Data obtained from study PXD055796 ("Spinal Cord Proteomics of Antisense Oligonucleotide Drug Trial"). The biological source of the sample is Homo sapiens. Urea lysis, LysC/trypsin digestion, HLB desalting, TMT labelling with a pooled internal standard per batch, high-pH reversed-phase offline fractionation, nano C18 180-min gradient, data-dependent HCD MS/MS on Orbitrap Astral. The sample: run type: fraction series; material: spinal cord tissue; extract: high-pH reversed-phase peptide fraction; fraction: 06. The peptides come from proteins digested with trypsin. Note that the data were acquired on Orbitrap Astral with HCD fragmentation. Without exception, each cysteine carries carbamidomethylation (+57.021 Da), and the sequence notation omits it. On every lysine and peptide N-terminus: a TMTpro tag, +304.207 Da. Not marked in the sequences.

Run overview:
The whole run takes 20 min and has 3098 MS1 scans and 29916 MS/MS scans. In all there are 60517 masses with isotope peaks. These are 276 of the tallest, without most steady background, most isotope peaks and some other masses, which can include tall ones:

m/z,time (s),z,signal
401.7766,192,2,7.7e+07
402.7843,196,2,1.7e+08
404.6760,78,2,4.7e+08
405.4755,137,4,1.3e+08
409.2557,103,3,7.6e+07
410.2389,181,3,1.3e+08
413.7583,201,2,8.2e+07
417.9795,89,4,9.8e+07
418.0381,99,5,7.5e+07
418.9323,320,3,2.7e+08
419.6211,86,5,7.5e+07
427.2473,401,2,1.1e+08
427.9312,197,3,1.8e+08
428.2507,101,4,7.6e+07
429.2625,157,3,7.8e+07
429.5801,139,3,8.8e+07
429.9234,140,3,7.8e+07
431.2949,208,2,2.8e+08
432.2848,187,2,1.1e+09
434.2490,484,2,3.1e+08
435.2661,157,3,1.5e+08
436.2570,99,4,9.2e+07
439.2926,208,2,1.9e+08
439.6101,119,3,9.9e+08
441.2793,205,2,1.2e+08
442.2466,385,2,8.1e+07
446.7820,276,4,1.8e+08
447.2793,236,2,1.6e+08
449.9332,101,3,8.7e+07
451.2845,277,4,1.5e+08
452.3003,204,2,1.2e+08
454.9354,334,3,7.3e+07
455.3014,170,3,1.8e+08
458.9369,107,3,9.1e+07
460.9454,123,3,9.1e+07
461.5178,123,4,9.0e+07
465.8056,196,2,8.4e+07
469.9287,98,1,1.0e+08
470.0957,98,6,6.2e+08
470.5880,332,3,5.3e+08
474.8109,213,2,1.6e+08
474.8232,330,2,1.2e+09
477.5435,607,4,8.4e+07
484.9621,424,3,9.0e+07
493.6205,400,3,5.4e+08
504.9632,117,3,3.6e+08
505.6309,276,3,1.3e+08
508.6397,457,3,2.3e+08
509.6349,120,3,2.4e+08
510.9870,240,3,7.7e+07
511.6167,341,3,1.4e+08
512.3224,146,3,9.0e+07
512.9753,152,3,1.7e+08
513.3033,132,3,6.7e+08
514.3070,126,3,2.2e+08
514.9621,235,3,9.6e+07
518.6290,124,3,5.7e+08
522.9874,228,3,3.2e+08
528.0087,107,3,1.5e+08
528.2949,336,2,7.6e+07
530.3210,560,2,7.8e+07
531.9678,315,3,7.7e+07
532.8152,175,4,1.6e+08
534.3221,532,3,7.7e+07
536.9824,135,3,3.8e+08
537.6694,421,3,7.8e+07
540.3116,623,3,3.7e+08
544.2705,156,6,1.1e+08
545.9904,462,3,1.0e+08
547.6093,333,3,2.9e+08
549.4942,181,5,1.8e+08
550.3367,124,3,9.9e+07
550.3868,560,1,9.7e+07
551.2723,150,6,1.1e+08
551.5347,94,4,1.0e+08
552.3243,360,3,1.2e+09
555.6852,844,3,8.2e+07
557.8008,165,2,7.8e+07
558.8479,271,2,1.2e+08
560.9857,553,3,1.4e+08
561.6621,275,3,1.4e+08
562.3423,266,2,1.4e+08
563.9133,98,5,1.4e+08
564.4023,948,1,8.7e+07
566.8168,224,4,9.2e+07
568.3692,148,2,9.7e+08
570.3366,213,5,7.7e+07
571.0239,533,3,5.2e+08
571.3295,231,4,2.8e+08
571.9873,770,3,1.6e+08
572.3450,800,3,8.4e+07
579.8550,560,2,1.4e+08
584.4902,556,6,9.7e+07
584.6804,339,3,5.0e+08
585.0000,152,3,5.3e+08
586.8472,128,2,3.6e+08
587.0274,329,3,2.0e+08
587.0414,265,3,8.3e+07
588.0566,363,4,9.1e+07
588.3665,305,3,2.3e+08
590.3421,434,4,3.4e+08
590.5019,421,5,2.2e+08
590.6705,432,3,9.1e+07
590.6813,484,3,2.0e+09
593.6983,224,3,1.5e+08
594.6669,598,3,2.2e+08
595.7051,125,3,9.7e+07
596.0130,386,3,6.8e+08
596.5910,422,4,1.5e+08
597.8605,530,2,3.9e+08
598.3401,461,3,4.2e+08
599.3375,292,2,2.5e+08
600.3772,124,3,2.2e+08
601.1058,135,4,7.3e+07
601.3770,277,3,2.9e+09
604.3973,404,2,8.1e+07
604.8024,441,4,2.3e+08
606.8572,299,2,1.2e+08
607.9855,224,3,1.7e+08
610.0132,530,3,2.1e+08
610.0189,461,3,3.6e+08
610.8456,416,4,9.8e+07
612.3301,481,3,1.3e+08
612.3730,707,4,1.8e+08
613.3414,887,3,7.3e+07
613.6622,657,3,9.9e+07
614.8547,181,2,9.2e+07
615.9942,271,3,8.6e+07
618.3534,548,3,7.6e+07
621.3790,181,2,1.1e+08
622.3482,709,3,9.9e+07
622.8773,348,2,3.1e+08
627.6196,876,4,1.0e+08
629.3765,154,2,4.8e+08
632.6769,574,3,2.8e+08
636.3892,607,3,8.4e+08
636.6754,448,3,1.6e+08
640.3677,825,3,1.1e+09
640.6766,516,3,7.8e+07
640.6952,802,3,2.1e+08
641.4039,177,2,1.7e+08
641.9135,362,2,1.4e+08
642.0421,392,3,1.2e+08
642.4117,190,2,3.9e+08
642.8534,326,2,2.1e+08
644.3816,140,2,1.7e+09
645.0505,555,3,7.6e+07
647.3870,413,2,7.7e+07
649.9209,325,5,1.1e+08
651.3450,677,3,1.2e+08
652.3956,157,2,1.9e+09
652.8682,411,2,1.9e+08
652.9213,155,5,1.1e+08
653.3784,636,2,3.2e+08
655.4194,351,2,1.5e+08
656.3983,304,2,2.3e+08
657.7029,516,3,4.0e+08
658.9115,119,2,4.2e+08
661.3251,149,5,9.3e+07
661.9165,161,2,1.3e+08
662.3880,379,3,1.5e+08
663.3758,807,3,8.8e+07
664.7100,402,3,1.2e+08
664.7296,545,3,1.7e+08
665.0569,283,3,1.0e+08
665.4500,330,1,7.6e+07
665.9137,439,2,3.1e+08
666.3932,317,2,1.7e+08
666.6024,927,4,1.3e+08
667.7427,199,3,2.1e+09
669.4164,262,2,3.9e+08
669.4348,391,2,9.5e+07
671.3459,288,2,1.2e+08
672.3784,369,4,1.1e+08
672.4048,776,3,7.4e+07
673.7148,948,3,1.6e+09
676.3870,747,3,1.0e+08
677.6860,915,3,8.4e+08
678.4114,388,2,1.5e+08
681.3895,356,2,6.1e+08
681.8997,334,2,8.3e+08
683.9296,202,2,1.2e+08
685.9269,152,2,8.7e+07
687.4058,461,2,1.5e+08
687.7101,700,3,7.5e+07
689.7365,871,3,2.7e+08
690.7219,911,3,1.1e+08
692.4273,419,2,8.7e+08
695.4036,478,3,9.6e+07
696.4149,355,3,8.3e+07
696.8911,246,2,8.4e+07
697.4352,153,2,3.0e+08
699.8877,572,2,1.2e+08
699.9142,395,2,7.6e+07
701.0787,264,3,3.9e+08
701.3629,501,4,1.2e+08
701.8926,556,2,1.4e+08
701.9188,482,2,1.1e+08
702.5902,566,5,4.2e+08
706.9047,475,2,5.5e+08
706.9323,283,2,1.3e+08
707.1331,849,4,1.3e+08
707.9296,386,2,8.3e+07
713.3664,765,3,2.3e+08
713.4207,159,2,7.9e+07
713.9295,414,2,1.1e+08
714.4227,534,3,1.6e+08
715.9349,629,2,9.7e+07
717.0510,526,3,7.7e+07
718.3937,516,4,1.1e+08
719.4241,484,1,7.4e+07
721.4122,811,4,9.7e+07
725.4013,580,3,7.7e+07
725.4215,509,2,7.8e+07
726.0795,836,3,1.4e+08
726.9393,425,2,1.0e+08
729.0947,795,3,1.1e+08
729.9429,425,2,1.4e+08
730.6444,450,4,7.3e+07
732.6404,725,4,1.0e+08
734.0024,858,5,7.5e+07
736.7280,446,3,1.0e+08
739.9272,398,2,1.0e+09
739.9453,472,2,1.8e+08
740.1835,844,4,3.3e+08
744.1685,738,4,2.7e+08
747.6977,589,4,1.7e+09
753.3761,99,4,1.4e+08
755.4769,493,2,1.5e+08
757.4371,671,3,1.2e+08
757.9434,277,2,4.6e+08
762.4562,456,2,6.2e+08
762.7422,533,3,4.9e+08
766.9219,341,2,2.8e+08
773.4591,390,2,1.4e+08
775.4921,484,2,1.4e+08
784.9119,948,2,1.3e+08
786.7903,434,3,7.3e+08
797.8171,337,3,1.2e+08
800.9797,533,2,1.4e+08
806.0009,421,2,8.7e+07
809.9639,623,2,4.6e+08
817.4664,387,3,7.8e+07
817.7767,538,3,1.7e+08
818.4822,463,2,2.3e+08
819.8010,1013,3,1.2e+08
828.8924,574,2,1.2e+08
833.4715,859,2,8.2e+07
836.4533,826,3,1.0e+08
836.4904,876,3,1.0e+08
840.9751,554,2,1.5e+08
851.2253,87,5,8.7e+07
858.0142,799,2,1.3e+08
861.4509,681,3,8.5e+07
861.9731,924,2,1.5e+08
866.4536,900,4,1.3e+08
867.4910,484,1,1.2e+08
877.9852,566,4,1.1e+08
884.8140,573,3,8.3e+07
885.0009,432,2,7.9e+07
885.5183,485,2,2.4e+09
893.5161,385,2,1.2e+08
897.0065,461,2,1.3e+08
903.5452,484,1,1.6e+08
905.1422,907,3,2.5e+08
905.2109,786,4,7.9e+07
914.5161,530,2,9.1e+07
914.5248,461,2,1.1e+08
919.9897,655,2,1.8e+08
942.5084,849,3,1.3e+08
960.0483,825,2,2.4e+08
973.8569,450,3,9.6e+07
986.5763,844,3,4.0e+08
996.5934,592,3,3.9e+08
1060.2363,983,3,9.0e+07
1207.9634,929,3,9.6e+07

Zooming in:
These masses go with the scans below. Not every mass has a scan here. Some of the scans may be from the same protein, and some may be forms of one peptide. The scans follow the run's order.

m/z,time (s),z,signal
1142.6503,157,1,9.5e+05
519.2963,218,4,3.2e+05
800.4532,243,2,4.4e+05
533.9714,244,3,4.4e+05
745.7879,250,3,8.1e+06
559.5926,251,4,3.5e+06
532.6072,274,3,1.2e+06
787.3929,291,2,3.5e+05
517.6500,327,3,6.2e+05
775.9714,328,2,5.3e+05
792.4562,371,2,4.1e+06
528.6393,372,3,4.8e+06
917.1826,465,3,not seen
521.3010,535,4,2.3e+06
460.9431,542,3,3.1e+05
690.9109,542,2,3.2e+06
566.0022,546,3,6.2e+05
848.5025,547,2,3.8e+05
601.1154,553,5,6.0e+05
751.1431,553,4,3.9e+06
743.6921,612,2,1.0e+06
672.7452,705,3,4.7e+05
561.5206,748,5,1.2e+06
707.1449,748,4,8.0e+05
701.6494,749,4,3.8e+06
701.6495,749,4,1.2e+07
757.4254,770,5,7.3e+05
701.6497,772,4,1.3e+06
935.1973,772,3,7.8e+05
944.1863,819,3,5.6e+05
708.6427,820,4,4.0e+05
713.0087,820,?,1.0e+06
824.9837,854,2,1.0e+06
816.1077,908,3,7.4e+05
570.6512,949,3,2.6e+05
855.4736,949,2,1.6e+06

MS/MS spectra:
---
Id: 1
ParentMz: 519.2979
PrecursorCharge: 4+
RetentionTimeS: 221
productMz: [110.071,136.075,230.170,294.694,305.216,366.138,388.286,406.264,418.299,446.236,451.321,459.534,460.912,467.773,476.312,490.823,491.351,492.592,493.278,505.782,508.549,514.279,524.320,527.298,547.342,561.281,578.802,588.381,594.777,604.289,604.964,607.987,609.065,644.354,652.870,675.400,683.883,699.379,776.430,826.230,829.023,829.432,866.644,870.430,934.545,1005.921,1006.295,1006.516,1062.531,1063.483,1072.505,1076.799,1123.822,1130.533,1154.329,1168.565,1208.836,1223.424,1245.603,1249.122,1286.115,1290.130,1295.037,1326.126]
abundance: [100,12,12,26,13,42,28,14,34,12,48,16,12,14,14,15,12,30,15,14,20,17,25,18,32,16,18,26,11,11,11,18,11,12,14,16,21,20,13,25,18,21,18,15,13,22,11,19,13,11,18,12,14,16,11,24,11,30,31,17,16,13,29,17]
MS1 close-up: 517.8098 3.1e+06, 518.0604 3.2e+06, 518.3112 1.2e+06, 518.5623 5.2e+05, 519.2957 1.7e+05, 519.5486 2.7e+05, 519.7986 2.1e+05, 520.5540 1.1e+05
Fragment matches: y1 +K (451.321); y2 +H (588.381); y2^2 (294.694); y5 +FQA (934.545); y5^2 (467.773); y6^2 +L (524.320); b1 +I (418.299); b2 +E (547.342); b3 +Q (675.400); b6^2 +SQH (514.279); b8^2 +LF (644.354); b9-18^2 (699.379); imm H (110.071); tag ion (305.216)
Proposed sequence: IEQSQHLFQAHK (confidence 99%)

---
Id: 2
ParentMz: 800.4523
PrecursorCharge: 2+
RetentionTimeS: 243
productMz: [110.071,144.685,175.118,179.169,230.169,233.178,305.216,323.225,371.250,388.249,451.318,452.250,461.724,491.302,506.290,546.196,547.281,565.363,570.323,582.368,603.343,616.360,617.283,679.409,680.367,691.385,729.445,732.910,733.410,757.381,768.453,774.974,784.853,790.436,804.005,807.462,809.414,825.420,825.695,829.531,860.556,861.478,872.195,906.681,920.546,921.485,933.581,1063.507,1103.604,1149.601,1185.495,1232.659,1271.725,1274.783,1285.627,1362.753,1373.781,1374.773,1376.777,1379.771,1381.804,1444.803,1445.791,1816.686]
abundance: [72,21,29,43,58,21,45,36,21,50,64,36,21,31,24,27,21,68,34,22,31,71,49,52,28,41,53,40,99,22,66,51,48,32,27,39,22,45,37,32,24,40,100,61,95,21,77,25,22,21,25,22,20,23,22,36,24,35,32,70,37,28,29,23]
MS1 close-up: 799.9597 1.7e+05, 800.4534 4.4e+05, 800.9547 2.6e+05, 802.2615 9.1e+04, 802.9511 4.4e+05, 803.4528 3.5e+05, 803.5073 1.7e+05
Fragment matches: y1 +K (451.318); y2 +N (565.363); y3 +N (679.409); y4 +Q (807.462); y5 +L (920.546); b1 +M[Oxidation] (452.250); b3 +LD (680.367); b7 (1149.601); y4-17 (790.436); b3-64 (616.360); b4-64 (729.445); p-64^2 (768.453); tag ion (305.216)
Proposed sequence: M[Oxidation]LDLQNNK (confidence 99%)

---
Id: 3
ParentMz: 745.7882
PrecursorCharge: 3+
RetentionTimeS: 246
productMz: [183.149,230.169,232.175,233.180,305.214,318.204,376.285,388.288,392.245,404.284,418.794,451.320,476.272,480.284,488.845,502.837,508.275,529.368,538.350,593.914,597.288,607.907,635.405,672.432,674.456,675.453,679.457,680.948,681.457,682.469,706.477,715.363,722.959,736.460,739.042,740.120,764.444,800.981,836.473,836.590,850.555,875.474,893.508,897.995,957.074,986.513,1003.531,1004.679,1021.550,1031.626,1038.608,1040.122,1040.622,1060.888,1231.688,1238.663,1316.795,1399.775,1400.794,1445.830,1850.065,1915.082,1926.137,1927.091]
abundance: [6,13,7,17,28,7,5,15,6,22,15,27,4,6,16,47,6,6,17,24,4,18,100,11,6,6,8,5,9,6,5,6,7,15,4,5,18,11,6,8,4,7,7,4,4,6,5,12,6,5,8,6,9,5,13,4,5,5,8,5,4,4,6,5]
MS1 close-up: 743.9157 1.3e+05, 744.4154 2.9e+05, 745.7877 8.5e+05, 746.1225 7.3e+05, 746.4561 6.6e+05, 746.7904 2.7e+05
Fragment matches: y1 +K (451.320); y2 +S (538.350); y3 +P (635.405); y3^2 (318.204); y4 +E (764.444); y6 +EQ (1021.550); y8 +PI (1231.688); y10 +PA (1399.775); b1 +V (404.284); b2 +K (836.590); b2^2 (418.794); b4 +PA (1004.679); b4^2 (502.837); b6^2 +PI (607.907); b7^2 +E (672.432); b8^2 +Q (736.460); b9^2 +E (800.981); y5-17 (875.474); y6-18 (1003.531); a1 (376.285); p-17^3 (740.120); internal PAPIE (508.275); internal PIEQE (597.288); tag ion (305.214)
Proposed sequence: VKPAPIEQEPSK (confidence 99%)

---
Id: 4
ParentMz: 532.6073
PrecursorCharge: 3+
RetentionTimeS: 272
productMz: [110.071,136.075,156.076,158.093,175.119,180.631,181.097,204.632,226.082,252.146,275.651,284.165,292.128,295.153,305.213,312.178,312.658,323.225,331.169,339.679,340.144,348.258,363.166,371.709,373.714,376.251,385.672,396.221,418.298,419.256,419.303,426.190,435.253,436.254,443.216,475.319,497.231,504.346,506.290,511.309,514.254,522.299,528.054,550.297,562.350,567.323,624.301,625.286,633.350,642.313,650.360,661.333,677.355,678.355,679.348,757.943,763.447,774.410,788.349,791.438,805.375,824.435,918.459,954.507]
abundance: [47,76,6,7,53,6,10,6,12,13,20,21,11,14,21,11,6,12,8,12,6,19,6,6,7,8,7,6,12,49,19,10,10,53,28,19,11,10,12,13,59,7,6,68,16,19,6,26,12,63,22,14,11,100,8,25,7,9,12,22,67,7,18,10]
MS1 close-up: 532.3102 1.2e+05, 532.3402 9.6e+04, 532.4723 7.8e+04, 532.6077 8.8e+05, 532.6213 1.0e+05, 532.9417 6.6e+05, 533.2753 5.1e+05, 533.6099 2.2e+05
Fragment matches: y1 +R (175.119); y2 +H (312.178); y3 +M (443.216); y4 +A (514.254); y5 +Q (642.313); y6 +Y (805.375); y7 +L (918.459); b1 +M (436.254); b2 +N (550.297); b3 +Q (678.355); b4 +L (791.438); b5 +Y (954.507); y1-17 (158.093); y2-17 (295.153); y3-17 (426.190); y4-17 (497.231); y5-17 (625.286); y6-17 (788.349); b3-17 (661.333); b4-17 (774.410); a2 (522.299); a3 (650.360); a4 (763.447); internal YQ (292.128); internal AMH (340.144); internal YQA (363.166); imm H (110.071); imm Y (136.075); tag ion (305.213)
Proposed sequence: MNQLYQAMHR (confidence 99%)

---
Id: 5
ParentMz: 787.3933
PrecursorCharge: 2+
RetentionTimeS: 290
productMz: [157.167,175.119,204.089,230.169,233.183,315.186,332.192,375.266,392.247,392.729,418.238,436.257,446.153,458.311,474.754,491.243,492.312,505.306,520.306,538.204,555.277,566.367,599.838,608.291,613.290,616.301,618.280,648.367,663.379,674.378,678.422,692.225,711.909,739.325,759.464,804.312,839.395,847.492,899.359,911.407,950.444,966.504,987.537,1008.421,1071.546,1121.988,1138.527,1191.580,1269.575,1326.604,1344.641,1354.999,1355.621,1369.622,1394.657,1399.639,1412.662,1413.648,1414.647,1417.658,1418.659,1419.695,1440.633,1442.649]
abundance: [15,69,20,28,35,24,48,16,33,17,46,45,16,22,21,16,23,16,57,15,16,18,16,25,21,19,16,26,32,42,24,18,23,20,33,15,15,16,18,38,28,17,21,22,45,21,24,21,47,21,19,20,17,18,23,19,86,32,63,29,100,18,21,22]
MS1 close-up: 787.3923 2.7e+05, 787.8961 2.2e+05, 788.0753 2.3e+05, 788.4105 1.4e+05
Fragment matches: y1 +R (175.119); y5 (608.291); y6 +M (739.325); y8 +AT (911.407); y10 +LN (1138.527); b1 +M (436.257); b3 +LN (663.379); b6 +ATM (966.504); y9-17 (1008.421)
Proposed sequence: MLNATMCATTR (confidence 99%)

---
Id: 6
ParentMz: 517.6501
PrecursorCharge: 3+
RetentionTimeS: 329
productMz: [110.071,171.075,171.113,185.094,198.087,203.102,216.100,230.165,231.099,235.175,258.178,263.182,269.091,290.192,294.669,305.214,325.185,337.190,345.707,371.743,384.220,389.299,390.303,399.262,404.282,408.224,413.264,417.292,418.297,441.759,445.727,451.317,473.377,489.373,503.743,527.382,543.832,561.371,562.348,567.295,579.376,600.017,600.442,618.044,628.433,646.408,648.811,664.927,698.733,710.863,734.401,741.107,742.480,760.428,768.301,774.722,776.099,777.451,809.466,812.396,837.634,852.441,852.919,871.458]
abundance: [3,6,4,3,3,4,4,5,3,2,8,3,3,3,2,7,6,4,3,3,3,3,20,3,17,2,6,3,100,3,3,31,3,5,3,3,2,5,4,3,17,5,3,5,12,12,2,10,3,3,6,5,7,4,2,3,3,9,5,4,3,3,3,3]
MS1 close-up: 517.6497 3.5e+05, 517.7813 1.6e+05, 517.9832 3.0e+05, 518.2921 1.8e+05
Fragment matches: y1 +K (451.317); y2 +Q (579.376); y2^2 (290.192); y4 +TE (809.466); b1 +I (418.297); b3 +PL (628.433); b4 +N (742.480); y2-17 (562.348); y3-18^2 (345.707); a1 (390.303); a3 (600.442); internal TE-28 (203.102); internal TE (231.099); internal PLN (325.185); tag ion (305.214)
Proposed sequence: IPLNTEQK (confidence 98%)

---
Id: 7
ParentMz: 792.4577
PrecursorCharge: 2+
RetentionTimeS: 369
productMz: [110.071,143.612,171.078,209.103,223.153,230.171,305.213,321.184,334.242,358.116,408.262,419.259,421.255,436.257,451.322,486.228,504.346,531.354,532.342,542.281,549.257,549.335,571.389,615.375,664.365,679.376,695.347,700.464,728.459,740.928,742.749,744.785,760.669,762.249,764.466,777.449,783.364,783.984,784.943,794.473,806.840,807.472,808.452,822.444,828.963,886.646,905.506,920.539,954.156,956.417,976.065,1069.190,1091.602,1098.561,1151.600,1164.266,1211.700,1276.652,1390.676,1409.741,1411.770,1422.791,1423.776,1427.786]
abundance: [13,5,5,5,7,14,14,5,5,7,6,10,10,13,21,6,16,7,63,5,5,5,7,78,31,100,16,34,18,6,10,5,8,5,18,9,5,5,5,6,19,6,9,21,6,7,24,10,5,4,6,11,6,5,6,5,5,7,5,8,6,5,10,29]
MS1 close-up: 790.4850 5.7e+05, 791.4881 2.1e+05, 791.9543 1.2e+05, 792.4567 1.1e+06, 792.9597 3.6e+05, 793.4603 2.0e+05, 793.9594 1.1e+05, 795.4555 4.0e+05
Relative to scan 2, this peptide measures about 15.99 Da lighter. The peaks in common include scan 2's y1, y4 and y5. Moved by the same mass: that scan's b1 to 436.257, b3 to 664.365.
Fragment matches: y1 +K (451.322); y4 +QNN (807.472); y5 +L (920.539); b1 +M (436.257); b2 +L (549.335); b3 +D (664.365); b4 +L (777.449); b5 +Q (905.506); a1 (408.262); tag ion (305.213)
Proposed sequence: MLDLQNNK (confidence 90%)

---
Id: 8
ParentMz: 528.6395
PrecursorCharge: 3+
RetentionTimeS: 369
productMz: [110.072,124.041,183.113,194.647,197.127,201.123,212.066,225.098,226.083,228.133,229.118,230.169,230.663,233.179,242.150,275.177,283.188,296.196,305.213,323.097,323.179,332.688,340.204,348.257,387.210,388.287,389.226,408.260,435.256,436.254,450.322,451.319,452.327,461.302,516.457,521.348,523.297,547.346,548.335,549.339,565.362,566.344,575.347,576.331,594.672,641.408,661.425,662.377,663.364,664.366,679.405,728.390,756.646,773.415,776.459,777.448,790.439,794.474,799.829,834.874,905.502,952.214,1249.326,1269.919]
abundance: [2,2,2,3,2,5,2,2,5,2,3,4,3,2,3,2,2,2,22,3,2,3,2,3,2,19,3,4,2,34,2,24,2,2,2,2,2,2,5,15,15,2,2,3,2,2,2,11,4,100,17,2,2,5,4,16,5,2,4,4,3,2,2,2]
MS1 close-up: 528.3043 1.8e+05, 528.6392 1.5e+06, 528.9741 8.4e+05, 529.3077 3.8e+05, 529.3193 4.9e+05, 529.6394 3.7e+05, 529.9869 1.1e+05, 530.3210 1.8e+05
The same neutral mass as scan 7, at another charge and at about the same time. Recurring here: scan 7's b1, b2, b3, b4, b5 and y1.
Fragment matches: y1 +K (451.319); y2 +N (565.362); y2^2 (283.188); y3 +N (679.405); y3^2 (340.204); b1 +M (436.254); b2 +L (549.339); b3 +D (664.366); b4 +L (777.448); b5 +Q (905.502); y2-17 (548.335); y3-17 (662.377); y4-17 (790.439); a1 (408.260); a2 (521.348); internal LD-28 (201.123); internal LD (229.118); internal LQ (242.150); tag ion (305.213)
Proposed sequence: MLDLQNNK (confidence 99%)

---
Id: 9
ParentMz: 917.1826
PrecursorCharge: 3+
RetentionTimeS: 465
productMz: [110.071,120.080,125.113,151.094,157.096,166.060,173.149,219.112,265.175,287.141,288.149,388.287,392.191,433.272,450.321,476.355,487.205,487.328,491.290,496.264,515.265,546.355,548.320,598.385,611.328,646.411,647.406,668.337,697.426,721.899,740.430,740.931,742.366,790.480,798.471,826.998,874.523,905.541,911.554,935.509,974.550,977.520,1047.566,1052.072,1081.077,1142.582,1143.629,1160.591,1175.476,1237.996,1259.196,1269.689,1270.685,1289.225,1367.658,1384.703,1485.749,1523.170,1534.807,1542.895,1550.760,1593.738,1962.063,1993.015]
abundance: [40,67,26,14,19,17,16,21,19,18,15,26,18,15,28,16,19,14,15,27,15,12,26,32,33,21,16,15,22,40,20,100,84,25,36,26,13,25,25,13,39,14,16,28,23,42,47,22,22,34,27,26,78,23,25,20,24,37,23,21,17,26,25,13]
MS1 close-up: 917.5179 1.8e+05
Fragment matches: y2 +FK (598.385); y4 +AE (798.471); y5 +L (911.554); y8 +PTC (1269.689); y13^2 (1052.072); b1 +Q (433.272); b2 +L (546.355); b3 +T (647.406); b6 +SQD (977.520); b8^2 +AK (740.931); y11-18^2 (935.509); imm F (120.080)
Proposed sequence: QLTSQDAKPTCLAEFK (confidence 99%)

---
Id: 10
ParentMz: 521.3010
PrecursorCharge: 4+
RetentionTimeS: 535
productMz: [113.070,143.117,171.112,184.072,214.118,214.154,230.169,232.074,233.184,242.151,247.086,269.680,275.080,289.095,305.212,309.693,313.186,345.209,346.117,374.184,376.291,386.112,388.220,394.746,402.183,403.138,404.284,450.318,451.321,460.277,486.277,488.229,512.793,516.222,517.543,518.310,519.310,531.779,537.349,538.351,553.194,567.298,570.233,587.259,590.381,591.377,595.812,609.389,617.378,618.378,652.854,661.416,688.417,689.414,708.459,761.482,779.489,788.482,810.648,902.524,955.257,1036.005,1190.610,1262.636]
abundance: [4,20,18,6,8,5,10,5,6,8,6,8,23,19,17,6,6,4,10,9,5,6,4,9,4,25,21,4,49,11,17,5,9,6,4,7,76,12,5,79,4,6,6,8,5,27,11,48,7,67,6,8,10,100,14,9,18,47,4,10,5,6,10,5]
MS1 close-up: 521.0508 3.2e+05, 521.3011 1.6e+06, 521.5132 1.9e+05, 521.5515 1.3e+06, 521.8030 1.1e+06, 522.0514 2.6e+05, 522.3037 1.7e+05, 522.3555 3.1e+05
Fragment matches: y1 +K (451.321); y2 +S (538.351); y2^2 (269.680); y3 +A (609.389); y4 +V (708.459); y5 +A (779.489); b1 +V (404.284); b2 +D (519.310); b3 +V (618.378); b4 +A (689.414); b5 +V (788.482); b6 +N (902.524); b9 +CAG (1190.610); y3-18 (591.377); y5-18 (761.482); a1 (376.291); a3 (590.381); a4 (661.416); internal VA-28 (143.117); internal VA (171.112); internal VN (214.118); internal CA (232.074); internal AGI (242.151); internal NC-28 (247.086); internal NC (275.080); internal CAG (289.095); internal AGIA (313.186); internal NCA (346.117); internal CAGI (402.183); internal NCAG (403.138); tag ion (305.212)
Proposed sequence: VDVAVNCAGIAVASK (confidence 99%)

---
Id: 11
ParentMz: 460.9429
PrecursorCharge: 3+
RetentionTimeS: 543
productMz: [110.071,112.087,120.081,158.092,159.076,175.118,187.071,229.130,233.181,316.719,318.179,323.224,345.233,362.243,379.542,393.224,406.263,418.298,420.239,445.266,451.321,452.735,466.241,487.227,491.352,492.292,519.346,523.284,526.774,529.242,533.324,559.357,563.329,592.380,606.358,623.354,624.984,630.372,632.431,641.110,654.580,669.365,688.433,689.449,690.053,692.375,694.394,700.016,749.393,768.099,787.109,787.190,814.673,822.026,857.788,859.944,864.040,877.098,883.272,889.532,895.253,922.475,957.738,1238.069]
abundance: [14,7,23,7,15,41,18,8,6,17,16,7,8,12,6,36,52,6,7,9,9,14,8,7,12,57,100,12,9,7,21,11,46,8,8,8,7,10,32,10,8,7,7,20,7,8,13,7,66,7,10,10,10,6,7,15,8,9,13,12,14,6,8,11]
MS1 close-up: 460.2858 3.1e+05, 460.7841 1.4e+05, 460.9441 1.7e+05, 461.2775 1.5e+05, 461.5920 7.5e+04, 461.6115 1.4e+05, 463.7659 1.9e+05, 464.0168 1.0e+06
Fragment matches: y1 +R (175.118); y3 +FA (393.224); y4 +V (492.292); y5 +A (563.329); y6 +E (692.375); y7 +G (749.393); b1 +T (406.263); b2 +L (519.346); b3 +I (632.431); b4 +G (689.449); b6 +EA (889.532); y1-17 (158.092); y2-17 (229.130); a2 (491.352); internal GE-28 (159.076); internal GE (187.071); internal AVF (318.179); imm R-17 (112.087); imm F (120.081)
Proposed sequence: TLIGEAVFAR (confidence 99%)

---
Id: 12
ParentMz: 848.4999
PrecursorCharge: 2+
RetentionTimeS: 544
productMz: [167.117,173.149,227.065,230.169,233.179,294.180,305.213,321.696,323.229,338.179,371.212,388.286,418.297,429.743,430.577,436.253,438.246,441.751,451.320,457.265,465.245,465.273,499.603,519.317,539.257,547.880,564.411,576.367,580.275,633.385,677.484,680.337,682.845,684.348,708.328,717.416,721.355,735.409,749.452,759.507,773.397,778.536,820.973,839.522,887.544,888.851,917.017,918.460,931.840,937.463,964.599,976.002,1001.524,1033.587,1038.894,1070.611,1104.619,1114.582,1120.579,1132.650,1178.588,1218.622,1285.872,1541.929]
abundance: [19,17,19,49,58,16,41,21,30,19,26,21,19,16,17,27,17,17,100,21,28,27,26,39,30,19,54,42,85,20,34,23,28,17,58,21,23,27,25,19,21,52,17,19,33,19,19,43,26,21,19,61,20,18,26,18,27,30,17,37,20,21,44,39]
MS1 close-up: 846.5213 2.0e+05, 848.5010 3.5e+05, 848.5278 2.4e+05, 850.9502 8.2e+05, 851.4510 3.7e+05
Fragment matches: y1 +K (451.320); y2 +L (564.411); y3 +L (677.484); y4 +T (778.536); b1 +C (465.245); b2 +D (580.275); b3 +Q (708.328); b5 +PL (918.460); b6-18 (1001.524); b7-18 (1114.582); a3 (680.337); tag ion (305.213)
Proposed sequence: CDQPLTLLK (confidence 99%)

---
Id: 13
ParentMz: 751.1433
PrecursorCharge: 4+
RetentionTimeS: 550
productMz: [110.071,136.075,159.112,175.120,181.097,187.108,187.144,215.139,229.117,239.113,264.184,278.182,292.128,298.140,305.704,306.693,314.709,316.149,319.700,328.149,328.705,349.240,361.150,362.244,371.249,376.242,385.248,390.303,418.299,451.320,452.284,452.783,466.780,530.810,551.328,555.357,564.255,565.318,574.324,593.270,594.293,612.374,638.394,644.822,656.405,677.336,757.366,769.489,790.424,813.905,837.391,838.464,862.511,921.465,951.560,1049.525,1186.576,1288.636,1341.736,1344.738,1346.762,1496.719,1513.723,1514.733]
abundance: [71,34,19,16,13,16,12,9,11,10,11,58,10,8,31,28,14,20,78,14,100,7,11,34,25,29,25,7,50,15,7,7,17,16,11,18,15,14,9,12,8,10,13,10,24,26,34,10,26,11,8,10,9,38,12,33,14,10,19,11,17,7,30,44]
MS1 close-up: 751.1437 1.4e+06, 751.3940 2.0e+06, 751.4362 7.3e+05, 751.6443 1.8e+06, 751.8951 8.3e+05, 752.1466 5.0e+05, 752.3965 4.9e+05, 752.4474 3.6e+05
Fragment matches: y1 +R (175.120); y4 +QTC (564.255); y5 +L (677.336); y6 +L (790.424); y7 +M (921.465); y8 +Q (1049.525); y9 +H (1186.576); y12 +PET (1513.723); y12^2 (757.366); y13^2 +L (813.905); b1 +L (418.299); b2 +H (555.357); b2^2 (278.182); b3 +T (656.405); b3^2 (328.705); b4 +I (769.489); b4^2 (385.248); b5^2 +Y (466.780); b6^2 +Q (530.810); b7^2 +S (574.324); b3-18 (638.394); b3-18^2 (319.700); b4-18^2 (376.242); b7-18^2 (565.318); a1 (390.303); internal SV-28 (159.112); internal SV (187.108); internal TI-28 (187.144); internal TI (215.139); internal VE (229.117); internal HT (239.113); internal YQ (292.128); internal SVE-18 (298.140); internal SVE (316.149); internal PET (328.149); internal PETHQ (593.270); imm H (110.071); imm Y (136.075); y12 13C (1514.733)
Proposed sequence: LHTIYQSVELPETHQMLLQTCR (confidence 99%)

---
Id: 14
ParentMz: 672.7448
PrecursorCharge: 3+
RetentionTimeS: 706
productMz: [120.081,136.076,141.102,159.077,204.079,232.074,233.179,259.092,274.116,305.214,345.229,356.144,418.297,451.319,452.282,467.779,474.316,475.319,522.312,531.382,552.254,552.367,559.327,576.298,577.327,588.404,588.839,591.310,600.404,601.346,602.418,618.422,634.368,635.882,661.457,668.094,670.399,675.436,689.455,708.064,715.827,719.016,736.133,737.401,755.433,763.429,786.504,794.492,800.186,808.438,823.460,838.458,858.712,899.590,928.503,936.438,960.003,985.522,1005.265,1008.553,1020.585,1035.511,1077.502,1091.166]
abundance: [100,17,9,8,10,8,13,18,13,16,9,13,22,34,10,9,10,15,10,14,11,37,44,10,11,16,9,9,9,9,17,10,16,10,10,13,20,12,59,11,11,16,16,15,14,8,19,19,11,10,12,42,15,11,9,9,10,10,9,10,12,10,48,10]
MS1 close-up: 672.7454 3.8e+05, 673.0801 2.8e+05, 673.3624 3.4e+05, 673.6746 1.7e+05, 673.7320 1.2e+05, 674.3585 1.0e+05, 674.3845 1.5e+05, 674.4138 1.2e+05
Fragment matches: y1 +K (451.319); y2 +T (552.367); y4 +EL (794.492); y6 +PE (1020.585); y7^2 +P (559.327); b1 +I (418.297); b2 +I (531.382); b3 +S (618.422); b4 +A (689.455); b5 +P (786.504); b6 +L (899.590); b3-18 (600.404); a4 (661.457); internal PEE (356.144); tag ion (305.214)
Proposed sequence: IISAPLPPEELTK (confidence 99%)

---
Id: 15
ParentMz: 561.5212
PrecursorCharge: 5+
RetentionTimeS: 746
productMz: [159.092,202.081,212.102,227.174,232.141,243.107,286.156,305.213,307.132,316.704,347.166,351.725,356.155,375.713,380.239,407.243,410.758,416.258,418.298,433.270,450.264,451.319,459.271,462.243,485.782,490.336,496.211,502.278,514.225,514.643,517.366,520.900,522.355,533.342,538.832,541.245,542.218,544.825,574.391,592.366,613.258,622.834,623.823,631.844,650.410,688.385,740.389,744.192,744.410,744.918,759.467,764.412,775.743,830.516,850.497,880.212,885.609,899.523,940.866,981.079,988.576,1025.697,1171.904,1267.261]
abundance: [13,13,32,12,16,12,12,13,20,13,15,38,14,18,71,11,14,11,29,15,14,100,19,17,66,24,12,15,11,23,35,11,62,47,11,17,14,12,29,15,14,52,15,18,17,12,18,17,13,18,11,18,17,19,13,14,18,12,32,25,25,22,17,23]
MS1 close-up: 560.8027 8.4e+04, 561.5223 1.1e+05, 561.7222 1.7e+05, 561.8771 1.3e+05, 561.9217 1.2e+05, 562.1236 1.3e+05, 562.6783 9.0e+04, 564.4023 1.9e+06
Fragment matches: y1 +K (451.319); y2 +A (522.355); y3 +Q (650.410); y5 +EA (850.497); y10^2 (631.844); y11^2 +L (688.385); b1 +L (418.298); b2 +V (517.366); b3 +G (574.391); b5 +QG (759.467); b6 +A (830.516); b8 +SA (988.576); y10-18^2 (622.834); b7-18 (899.523); internal SGG (202.081); internal GQG (243.107); internal PNSG (356.155); internal PNSGGE (542.218); tag ion (305.213)
Proposed sequence: LVGQGASAVLLDLPNSGGEAQAK (confidence 99%)

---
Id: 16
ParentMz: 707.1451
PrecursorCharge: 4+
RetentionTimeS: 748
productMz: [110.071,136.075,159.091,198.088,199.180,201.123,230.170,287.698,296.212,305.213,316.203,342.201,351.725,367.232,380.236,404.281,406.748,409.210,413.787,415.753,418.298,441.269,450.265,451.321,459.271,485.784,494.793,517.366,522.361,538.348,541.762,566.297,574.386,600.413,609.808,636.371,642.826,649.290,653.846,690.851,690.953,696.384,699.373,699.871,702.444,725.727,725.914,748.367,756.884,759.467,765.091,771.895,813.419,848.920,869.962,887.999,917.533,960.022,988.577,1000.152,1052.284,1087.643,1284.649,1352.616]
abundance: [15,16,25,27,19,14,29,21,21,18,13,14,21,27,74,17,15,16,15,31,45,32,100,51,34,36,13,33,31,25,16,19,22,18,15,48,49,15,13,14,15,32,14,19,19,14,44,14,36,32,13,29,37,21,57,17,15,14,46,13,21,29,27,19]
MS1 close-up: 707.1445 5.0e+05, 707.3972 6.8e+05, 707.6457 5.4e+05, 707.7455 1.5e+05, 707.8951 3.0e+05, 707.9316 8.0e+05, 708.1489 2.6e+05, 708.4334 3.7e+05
Fragment matches: nothing assigned
Proposed sequence: unknown

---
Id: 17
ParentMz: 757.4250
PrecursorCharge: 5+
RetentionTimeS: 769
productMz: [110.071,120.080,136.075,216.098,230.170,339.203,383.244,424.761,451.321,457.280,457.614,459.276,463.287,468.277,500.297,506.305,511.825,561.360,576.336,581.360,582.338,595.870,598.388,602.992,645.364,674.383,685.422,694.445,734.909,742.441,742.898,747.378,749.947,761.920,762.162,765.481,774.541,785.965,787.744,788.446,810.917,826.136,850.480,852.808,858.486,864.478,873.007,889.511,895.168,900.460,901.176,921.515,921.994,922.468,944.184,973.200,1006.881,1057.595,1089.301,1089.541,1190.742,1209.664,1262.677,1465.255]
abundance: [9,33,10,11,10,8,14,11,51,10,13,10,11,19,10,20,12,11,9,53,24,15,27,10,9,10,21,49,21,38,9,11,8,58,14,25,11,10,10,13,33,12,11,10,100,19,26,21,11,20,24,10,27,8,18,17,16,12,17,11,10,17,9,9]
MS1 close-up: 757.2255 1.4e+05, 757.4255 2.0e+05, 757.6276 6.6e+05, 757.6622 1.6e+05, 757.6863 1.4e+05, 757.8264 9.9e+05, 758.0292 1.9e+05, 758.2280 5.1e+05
Fragment matches: y1 +K (451.321); y4 +LPI (774.541); y10^2 (785.965); y11^2 +E (850.480); y17^3 (788.446); y18^3 +I (826.136); y19^3 +P (858.486); y20^3 +Q (901.176); y21^3 +E (944.184); y22^3 +S (973.200); y23^3 +T (1006.881); b1 +Y (468.277); b2 +L (581.360); b3 +I (694.445); b4 +A (765.481); internal QPI (339.203); imm H (110.071); imm Y (136.075)
Proposed sequence: YLIATSEQPIAALHRDEWLRPEDLPIK (confidence 99%)

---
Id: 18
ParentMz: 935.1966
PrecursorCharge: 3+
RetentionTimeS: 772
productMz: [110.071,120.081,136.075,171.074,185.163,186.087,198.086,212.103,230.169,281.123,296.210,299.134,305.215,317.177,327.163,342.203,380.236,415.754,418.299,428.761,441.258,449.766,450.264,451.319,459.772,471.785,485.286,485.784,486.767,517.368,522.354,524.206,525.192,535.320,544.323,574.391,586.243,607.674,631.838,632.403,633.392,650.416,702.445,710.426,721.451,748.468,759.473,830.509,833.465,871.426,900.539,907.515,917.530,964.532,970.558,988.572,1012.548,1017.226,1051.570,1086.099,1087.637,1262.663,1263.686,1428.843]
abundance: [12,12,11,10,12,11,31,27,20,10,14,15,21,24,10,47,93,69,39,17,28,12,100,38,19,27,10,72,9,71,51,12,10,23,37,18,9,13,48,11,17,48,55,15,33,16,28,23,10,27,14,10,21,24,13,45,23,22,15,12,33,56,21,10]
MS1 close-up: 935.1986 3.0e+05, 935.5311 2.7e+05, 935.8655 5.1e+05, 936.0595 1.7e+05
Same neutral mass as scan 15, in a different charge state and at about the same time. The peaks in common include that scan's b3, b5, b6, b8, y1, y2, y3 and y10^2.
Fragment matches: y1 +K (451.319); y2 +A (522.354); y3 +Q (650.416); y4 +A (721.451); y6 +GE (907.515); y7 +G (964.532); y8 +S (1051.570); y10 +PN (1262.663); y10^2 (631.838); b1 +L (418.299); b2 +V (517.368); b3 +G (574.391); b4 +Q (702.445); b5 +G (759.473); b6 +A (830.509); b7 +S (917.530); b8 +A (988.572); b9 +V (1087.637); b12 +LLD (1428.843); y3-18 (632.403); y3-17 (633.392); y5-17 (833.465); b8-18 (970.558); internal GQ (186.087); internal PN (212.103); internal PNS-18 (281.123); internal PNS (299.134); internal LLD (342.203); tag ion (305.215)
Proposed sequence: LVGQGASAVLLDLPNSGGEAQAK (confidence 99%)

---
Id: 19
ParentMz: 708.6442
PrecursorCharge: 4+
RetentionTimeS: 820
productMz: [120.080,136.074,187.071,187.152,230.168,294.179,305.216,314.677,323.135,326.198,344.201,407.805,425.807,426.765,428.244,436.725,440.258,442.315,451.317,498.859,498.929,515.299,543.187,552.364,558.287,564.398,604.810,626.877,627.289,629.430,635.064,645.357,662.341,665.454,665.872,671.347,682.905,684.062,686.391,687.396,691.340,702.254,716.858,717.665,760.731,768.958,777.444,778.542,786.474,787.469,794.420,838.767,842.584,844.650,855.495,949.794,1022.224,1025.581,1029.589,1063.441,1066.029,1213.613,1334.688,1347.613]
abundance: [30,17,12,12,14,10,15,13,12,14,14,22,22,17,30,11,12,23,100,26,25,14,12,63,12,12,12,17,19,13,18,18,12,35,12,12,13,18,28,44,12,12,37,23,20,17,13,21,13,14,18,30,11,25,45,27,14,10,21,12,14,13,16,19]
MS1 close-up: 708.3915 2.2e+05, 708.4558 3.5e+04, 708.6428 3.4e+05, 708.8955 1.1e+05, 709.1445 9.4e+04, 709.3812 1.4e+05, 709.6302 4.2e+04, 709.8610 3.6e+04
Fragment matches: y1 +K (451.317); y2 +T (552.364); y3 +L (665.454); y4 +I (778.542); b4 (687.396); b5 +V (786.474); b8 +SVG (1029.589); b6-18 (855.495); imm Y (136.074); tag ion (305.216)
Proposed sequence: LGPDVSVGENCIISGSYILTK isolated at M+1 (confidence 90%)

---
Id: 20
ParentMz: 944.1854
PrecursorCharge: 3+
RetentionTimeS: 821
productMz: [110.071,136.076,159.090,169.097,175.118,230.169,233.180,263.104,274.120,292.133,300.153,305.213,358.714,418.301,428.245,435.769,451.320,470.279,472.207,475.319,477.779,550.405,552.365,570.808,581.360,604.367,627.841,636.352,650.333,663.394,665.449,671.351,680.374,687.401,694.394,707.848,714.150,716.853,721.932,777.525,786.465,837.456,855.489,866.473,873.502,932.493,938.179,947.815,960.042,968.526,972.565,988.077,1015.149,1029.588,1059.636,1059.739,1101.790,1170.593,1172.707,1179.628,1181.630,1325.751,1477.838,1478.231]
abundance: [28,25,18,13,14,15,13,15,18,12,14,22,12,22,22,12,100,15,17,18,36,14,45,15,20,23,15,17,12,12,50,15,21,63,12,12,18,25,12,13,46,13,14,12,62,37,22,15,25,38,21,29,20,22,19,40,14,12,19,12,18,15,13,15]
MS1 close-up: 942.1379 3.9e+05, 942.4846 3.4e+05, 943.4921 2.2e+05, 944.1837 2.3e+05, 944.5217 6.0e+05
Fragment matches: y1 +K (451.320); y2 +T (552.365); y3 +L (665.449); b1 +L (418.301); b2 +G (475.319); b4 +PD (687.401); b5 +V (786.465); b6 +S (873.502); b7 +V (972.565); b8 +G (1029.588); b6-18 (855.489); p-18^3 (938.179); imm Y (136.076); tag ion (305.213)
Proposed sequence: LGPDVSVGENCIISGSYILTK (confidence 99%)

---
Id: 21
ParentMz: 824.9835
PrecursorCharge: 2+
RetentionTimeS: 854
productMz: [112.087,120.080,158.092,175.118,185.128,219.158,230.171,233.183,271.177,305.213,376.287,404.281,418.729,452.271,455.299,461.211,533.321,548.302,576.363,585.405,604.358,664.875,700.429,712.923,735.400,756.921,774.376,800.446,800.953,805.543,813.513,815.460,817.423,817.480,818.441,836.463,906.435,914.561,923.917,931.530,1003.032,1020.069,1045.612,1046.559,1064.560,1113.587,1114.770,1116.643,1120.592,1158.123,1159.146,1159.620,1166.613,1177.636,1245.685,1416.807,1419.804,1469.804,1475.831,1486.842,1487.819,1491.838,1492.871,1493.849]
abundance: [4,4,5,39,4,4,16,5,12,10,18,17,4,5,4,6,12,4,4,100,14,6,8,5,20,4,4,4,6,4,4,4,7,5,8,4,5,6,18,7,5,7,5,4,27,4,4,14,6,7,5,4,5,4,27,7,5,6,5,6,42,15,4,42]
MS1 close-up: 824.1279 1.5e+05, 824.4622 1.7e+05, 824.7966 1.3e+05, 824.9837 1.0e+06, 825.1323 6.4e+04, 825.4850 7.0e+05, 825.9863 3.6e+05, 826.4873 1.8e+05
Fragment matches: y1 +R (175.118); y5 (585.405); y6 +D (700.429); y7 +L (813.513); y8 +T (914.561); y9 +M (1045.612); y10 +A (1116.643); y11 +E (1245.685); b1 +V (404.281); b2 +E (533.321); b3 +A (604.358); b4 +M (735.400); b7 +TLD (1064.560); b8 +L (1177.636); y1-17 (158.092); y2-17 (271.177); y4-17 (455.299); b5-18 (818.441); b6-18 (931.530); b7-18 (1046.559); b8-18 (1159.620); a1 (376.287); a3 (576.363); internal LA (185.128); imm R-17 (112.087); tag ion (305.213)
Proposed sequence: VEAMTLDLALLR (confidence 99%)

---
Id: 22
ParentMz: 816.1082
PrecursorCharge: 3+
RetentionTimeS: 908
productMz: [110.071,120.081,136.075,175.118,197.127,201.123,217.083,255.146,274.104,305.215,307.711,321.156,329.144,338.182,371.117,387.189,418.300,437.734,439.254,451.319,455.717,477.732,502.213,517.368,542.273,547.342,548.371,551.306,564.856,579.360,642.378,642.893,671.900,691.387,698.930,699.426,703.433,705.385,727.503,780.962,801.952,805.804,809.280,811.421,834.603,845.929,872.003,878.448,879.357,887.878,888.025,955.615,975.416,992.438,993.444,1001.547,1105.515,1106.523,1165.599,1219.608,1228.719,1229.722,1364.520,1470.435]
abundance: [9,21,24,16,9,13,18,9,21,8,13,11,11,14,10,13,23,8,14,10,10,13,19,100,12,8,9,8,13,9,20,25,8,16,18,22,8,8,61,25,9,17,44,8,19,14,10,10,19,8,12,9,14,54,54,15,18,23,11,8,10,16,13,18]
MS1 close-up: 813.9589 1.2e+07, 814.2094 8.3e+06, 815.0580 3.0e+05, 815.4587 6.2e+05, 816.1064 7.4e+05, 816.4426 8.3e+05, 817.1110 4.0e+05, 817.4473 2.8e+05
Fragment matches: y1 +R (175.118); y2 +Y (338.182); y8 (879.357); y9 +I (992.438); y10 +I (1105.515); b1 +L (418.300); b2 +V (517.368); b4 +PL (727.503); b6 +LD (955.615); b9 +TGD (1228.719); y2-17 (321.156); y9-17 (975.416); internal DTG (274.104); internal LDTG (387.189); internal PLLD (439.254); imm Y (136.075); tag ion (305.215); y9 13C (993.444); y10 13C (1106.523)
Proposed sequence: LVPLLDTGDIIIDGGNS[Dehydrated]EYR (confidence 35%); LVPLLDTGDIIID[Dehydrated]GGNSEYR (confidence 35%); LVPLLDTGDIIIDGGNSE[Dehydrated]YR (confidence 15%)
Positional isomers that this scan does not fully resolve.

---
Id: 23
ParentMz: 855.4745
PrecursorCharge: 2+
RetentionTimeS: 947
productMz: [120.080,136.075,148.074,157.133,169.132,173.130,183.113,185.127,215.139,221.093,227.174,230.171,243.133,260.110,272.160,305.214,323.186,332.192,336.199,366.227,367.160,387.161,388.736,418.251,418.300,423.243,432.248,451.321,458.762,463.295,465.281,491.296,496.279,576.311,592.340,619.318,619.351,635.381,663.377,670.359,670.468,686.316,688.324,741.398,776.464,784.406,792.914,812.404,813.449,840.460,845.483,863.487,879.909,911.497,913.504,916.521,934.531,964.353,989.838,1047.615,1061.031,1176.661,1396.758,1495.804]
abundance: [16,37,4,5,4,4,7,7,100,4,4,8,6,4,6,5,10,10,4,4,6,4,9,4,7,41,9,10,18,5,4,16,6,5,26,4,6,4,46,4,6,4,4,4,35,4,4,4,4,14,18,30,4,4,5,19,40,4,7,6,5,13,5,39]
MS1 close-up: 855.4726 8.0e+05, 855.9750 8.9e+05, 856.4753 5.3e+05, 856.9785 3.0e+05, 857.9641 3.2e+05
Fragment matches: y2 +PV (215.139); b1 +W (491.296); b2 +T (592.340); b3 +A (663.377); b4 +I (776.464); b5 +S (863.487); b6 +A (934.531); b7 +L (1047.615); b8 +E (1176.661); b10 +YG (1396.758); b11 +V (1495.804); b5-18 (845.483); b6-18 (916.521); a1 (463.295); a3 (635.381); internal AI-28 (157.133); internal AI (185.127); internal YG (221.093); internal LE (243.133); internal AIS (272.160); imm Y (136.075); tag ion (305.214)
Proposed sequence: WTAISALEYGVPV (confidence 99%)

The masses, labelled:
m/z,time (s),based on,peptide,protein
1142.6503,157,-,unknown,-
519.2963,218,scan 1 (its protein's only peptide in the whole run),IEQSQHLFQAHK,ARFIP1 (rests on one peptide)
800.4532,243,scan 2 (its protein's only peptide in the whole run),M[Oxidation]LDLQNNK,ASPN (rests on one peptide)
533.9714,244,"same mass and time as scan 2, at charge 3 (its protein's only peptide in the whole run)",M[Oxidation]LDLQNNK,ASPN (rests on one peptide)
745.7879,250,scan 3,VKPAPIEQEPSK,SARS1
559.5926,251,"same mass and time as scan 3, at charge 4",VKPAPIEQEPSK,SARS1
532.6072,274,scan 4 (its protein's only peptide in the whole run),MNQLYQAMHR,APPL1 (rests on one peptide)
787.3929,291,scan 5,MLNATMCATTR,SARS1
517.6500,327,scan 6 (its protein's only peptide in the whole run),IPLNTEQK,NUP85 (rests on one peptide)
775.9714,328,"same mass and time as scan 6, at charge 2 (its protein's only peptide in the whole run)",IPLNTEQK,NUP85 (rests on one peptide)
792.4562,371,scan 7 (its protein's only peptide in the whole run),MLDLQNNK,ASPN (rests on one peptide)
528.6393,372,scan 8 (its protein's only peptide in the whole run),MLDLQNNK,ASPN (rests on one peptide)
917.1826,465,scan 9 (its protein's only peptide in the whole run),QLTSQDAKPTCLAEFK,PTK2B (rests on one peptide)
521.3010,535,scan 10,VDVAVNCAGIAVASK,HSD17B10
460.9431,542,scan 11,TLIGEAVFAR,PGD
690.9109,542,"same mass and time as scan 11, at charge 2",TLIGEAVFAR,PGD
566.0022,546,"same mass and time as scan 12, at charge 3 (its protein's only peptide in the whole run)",CDQPLTLLK,METTL9 (rests on one peptide)
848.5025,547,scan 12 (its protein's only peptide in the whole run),CDQPLTLLK,METTL9 (rests on one peptide)
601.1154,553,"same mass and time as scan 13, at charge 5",LHTIYQSVELPETHQMLLQTCR,ACADS
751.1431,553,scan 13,LHTIYQSVELPETHQMLLQTCR,ACADS
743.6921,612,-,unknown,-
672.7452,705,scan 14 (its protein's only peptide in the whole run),IISAPLPPEELTK,PHKA2 (rests on one peptide)
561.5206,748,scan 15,LVGQGASAVLLDLPNSGGEAQAK,HSD17B10
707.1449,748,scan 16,unknown,-
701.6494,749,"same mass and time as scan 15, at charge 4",LVGQGASAVLLDLPNSGGEAQAK,HSD17B10
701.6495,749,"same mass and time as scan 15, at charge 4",LVGQGASAVLLDLPNSGGEAQAK,HSD17B10
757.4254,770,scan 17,YLIATSEQPIAALHRDEWLRPEDLPIK,SARS1
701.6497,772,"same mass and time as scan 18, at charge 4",LVGQGASAVLLDLPNSGGEAQAK,HSD17B10
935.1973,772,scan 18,LVGQGASAVLLDLPNSGGEAQAK,HSD17B10
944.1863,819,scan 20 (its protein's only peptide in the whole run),LGPDVSVGENCIISGSYILTK,FPGT (rests on one peptide)
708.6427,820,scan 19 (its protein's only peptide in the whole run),LGPDVSVGENCIISGSYILTK isolated at M+1,FPGT (rests on one peptide)
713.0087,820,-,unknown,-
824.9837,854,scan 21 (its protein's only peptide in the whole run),VEAMTLDLALLR,WWOX (rests on one peptide)
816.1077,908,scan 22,LVPLLDTGDIIIDGGNS[Dehydrated]EYR (site uncertain),PGD
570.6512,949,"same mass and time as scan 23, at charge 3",WTAISALEYGVPV,PGD
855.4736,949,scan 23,WTAISALEYGVPV,PGD

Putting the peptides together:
- Scans 3, 5 and 17: 3 peptides of Serine--tRNA ligase, cytoplasmic (SARS1, P49591). These scans cover residues 267-293, 425-435 and 471-482 of its 514 residues.
- Scans 10, 15 and 18: 2 peptides of 3-hydroxyacyl-CoA dehydrogenase type-2 (HSD17B10, Q99714). These scans cover residues 30-52 and 85-99 of its 261 residues.
- Scans 11, 22 and 23: 3 peptides of 6-phosphogluconate dehydrogenase, decarboxylating (PGD, P52209). These scans cover residues 88-107 and 266-288 of its 483 residues.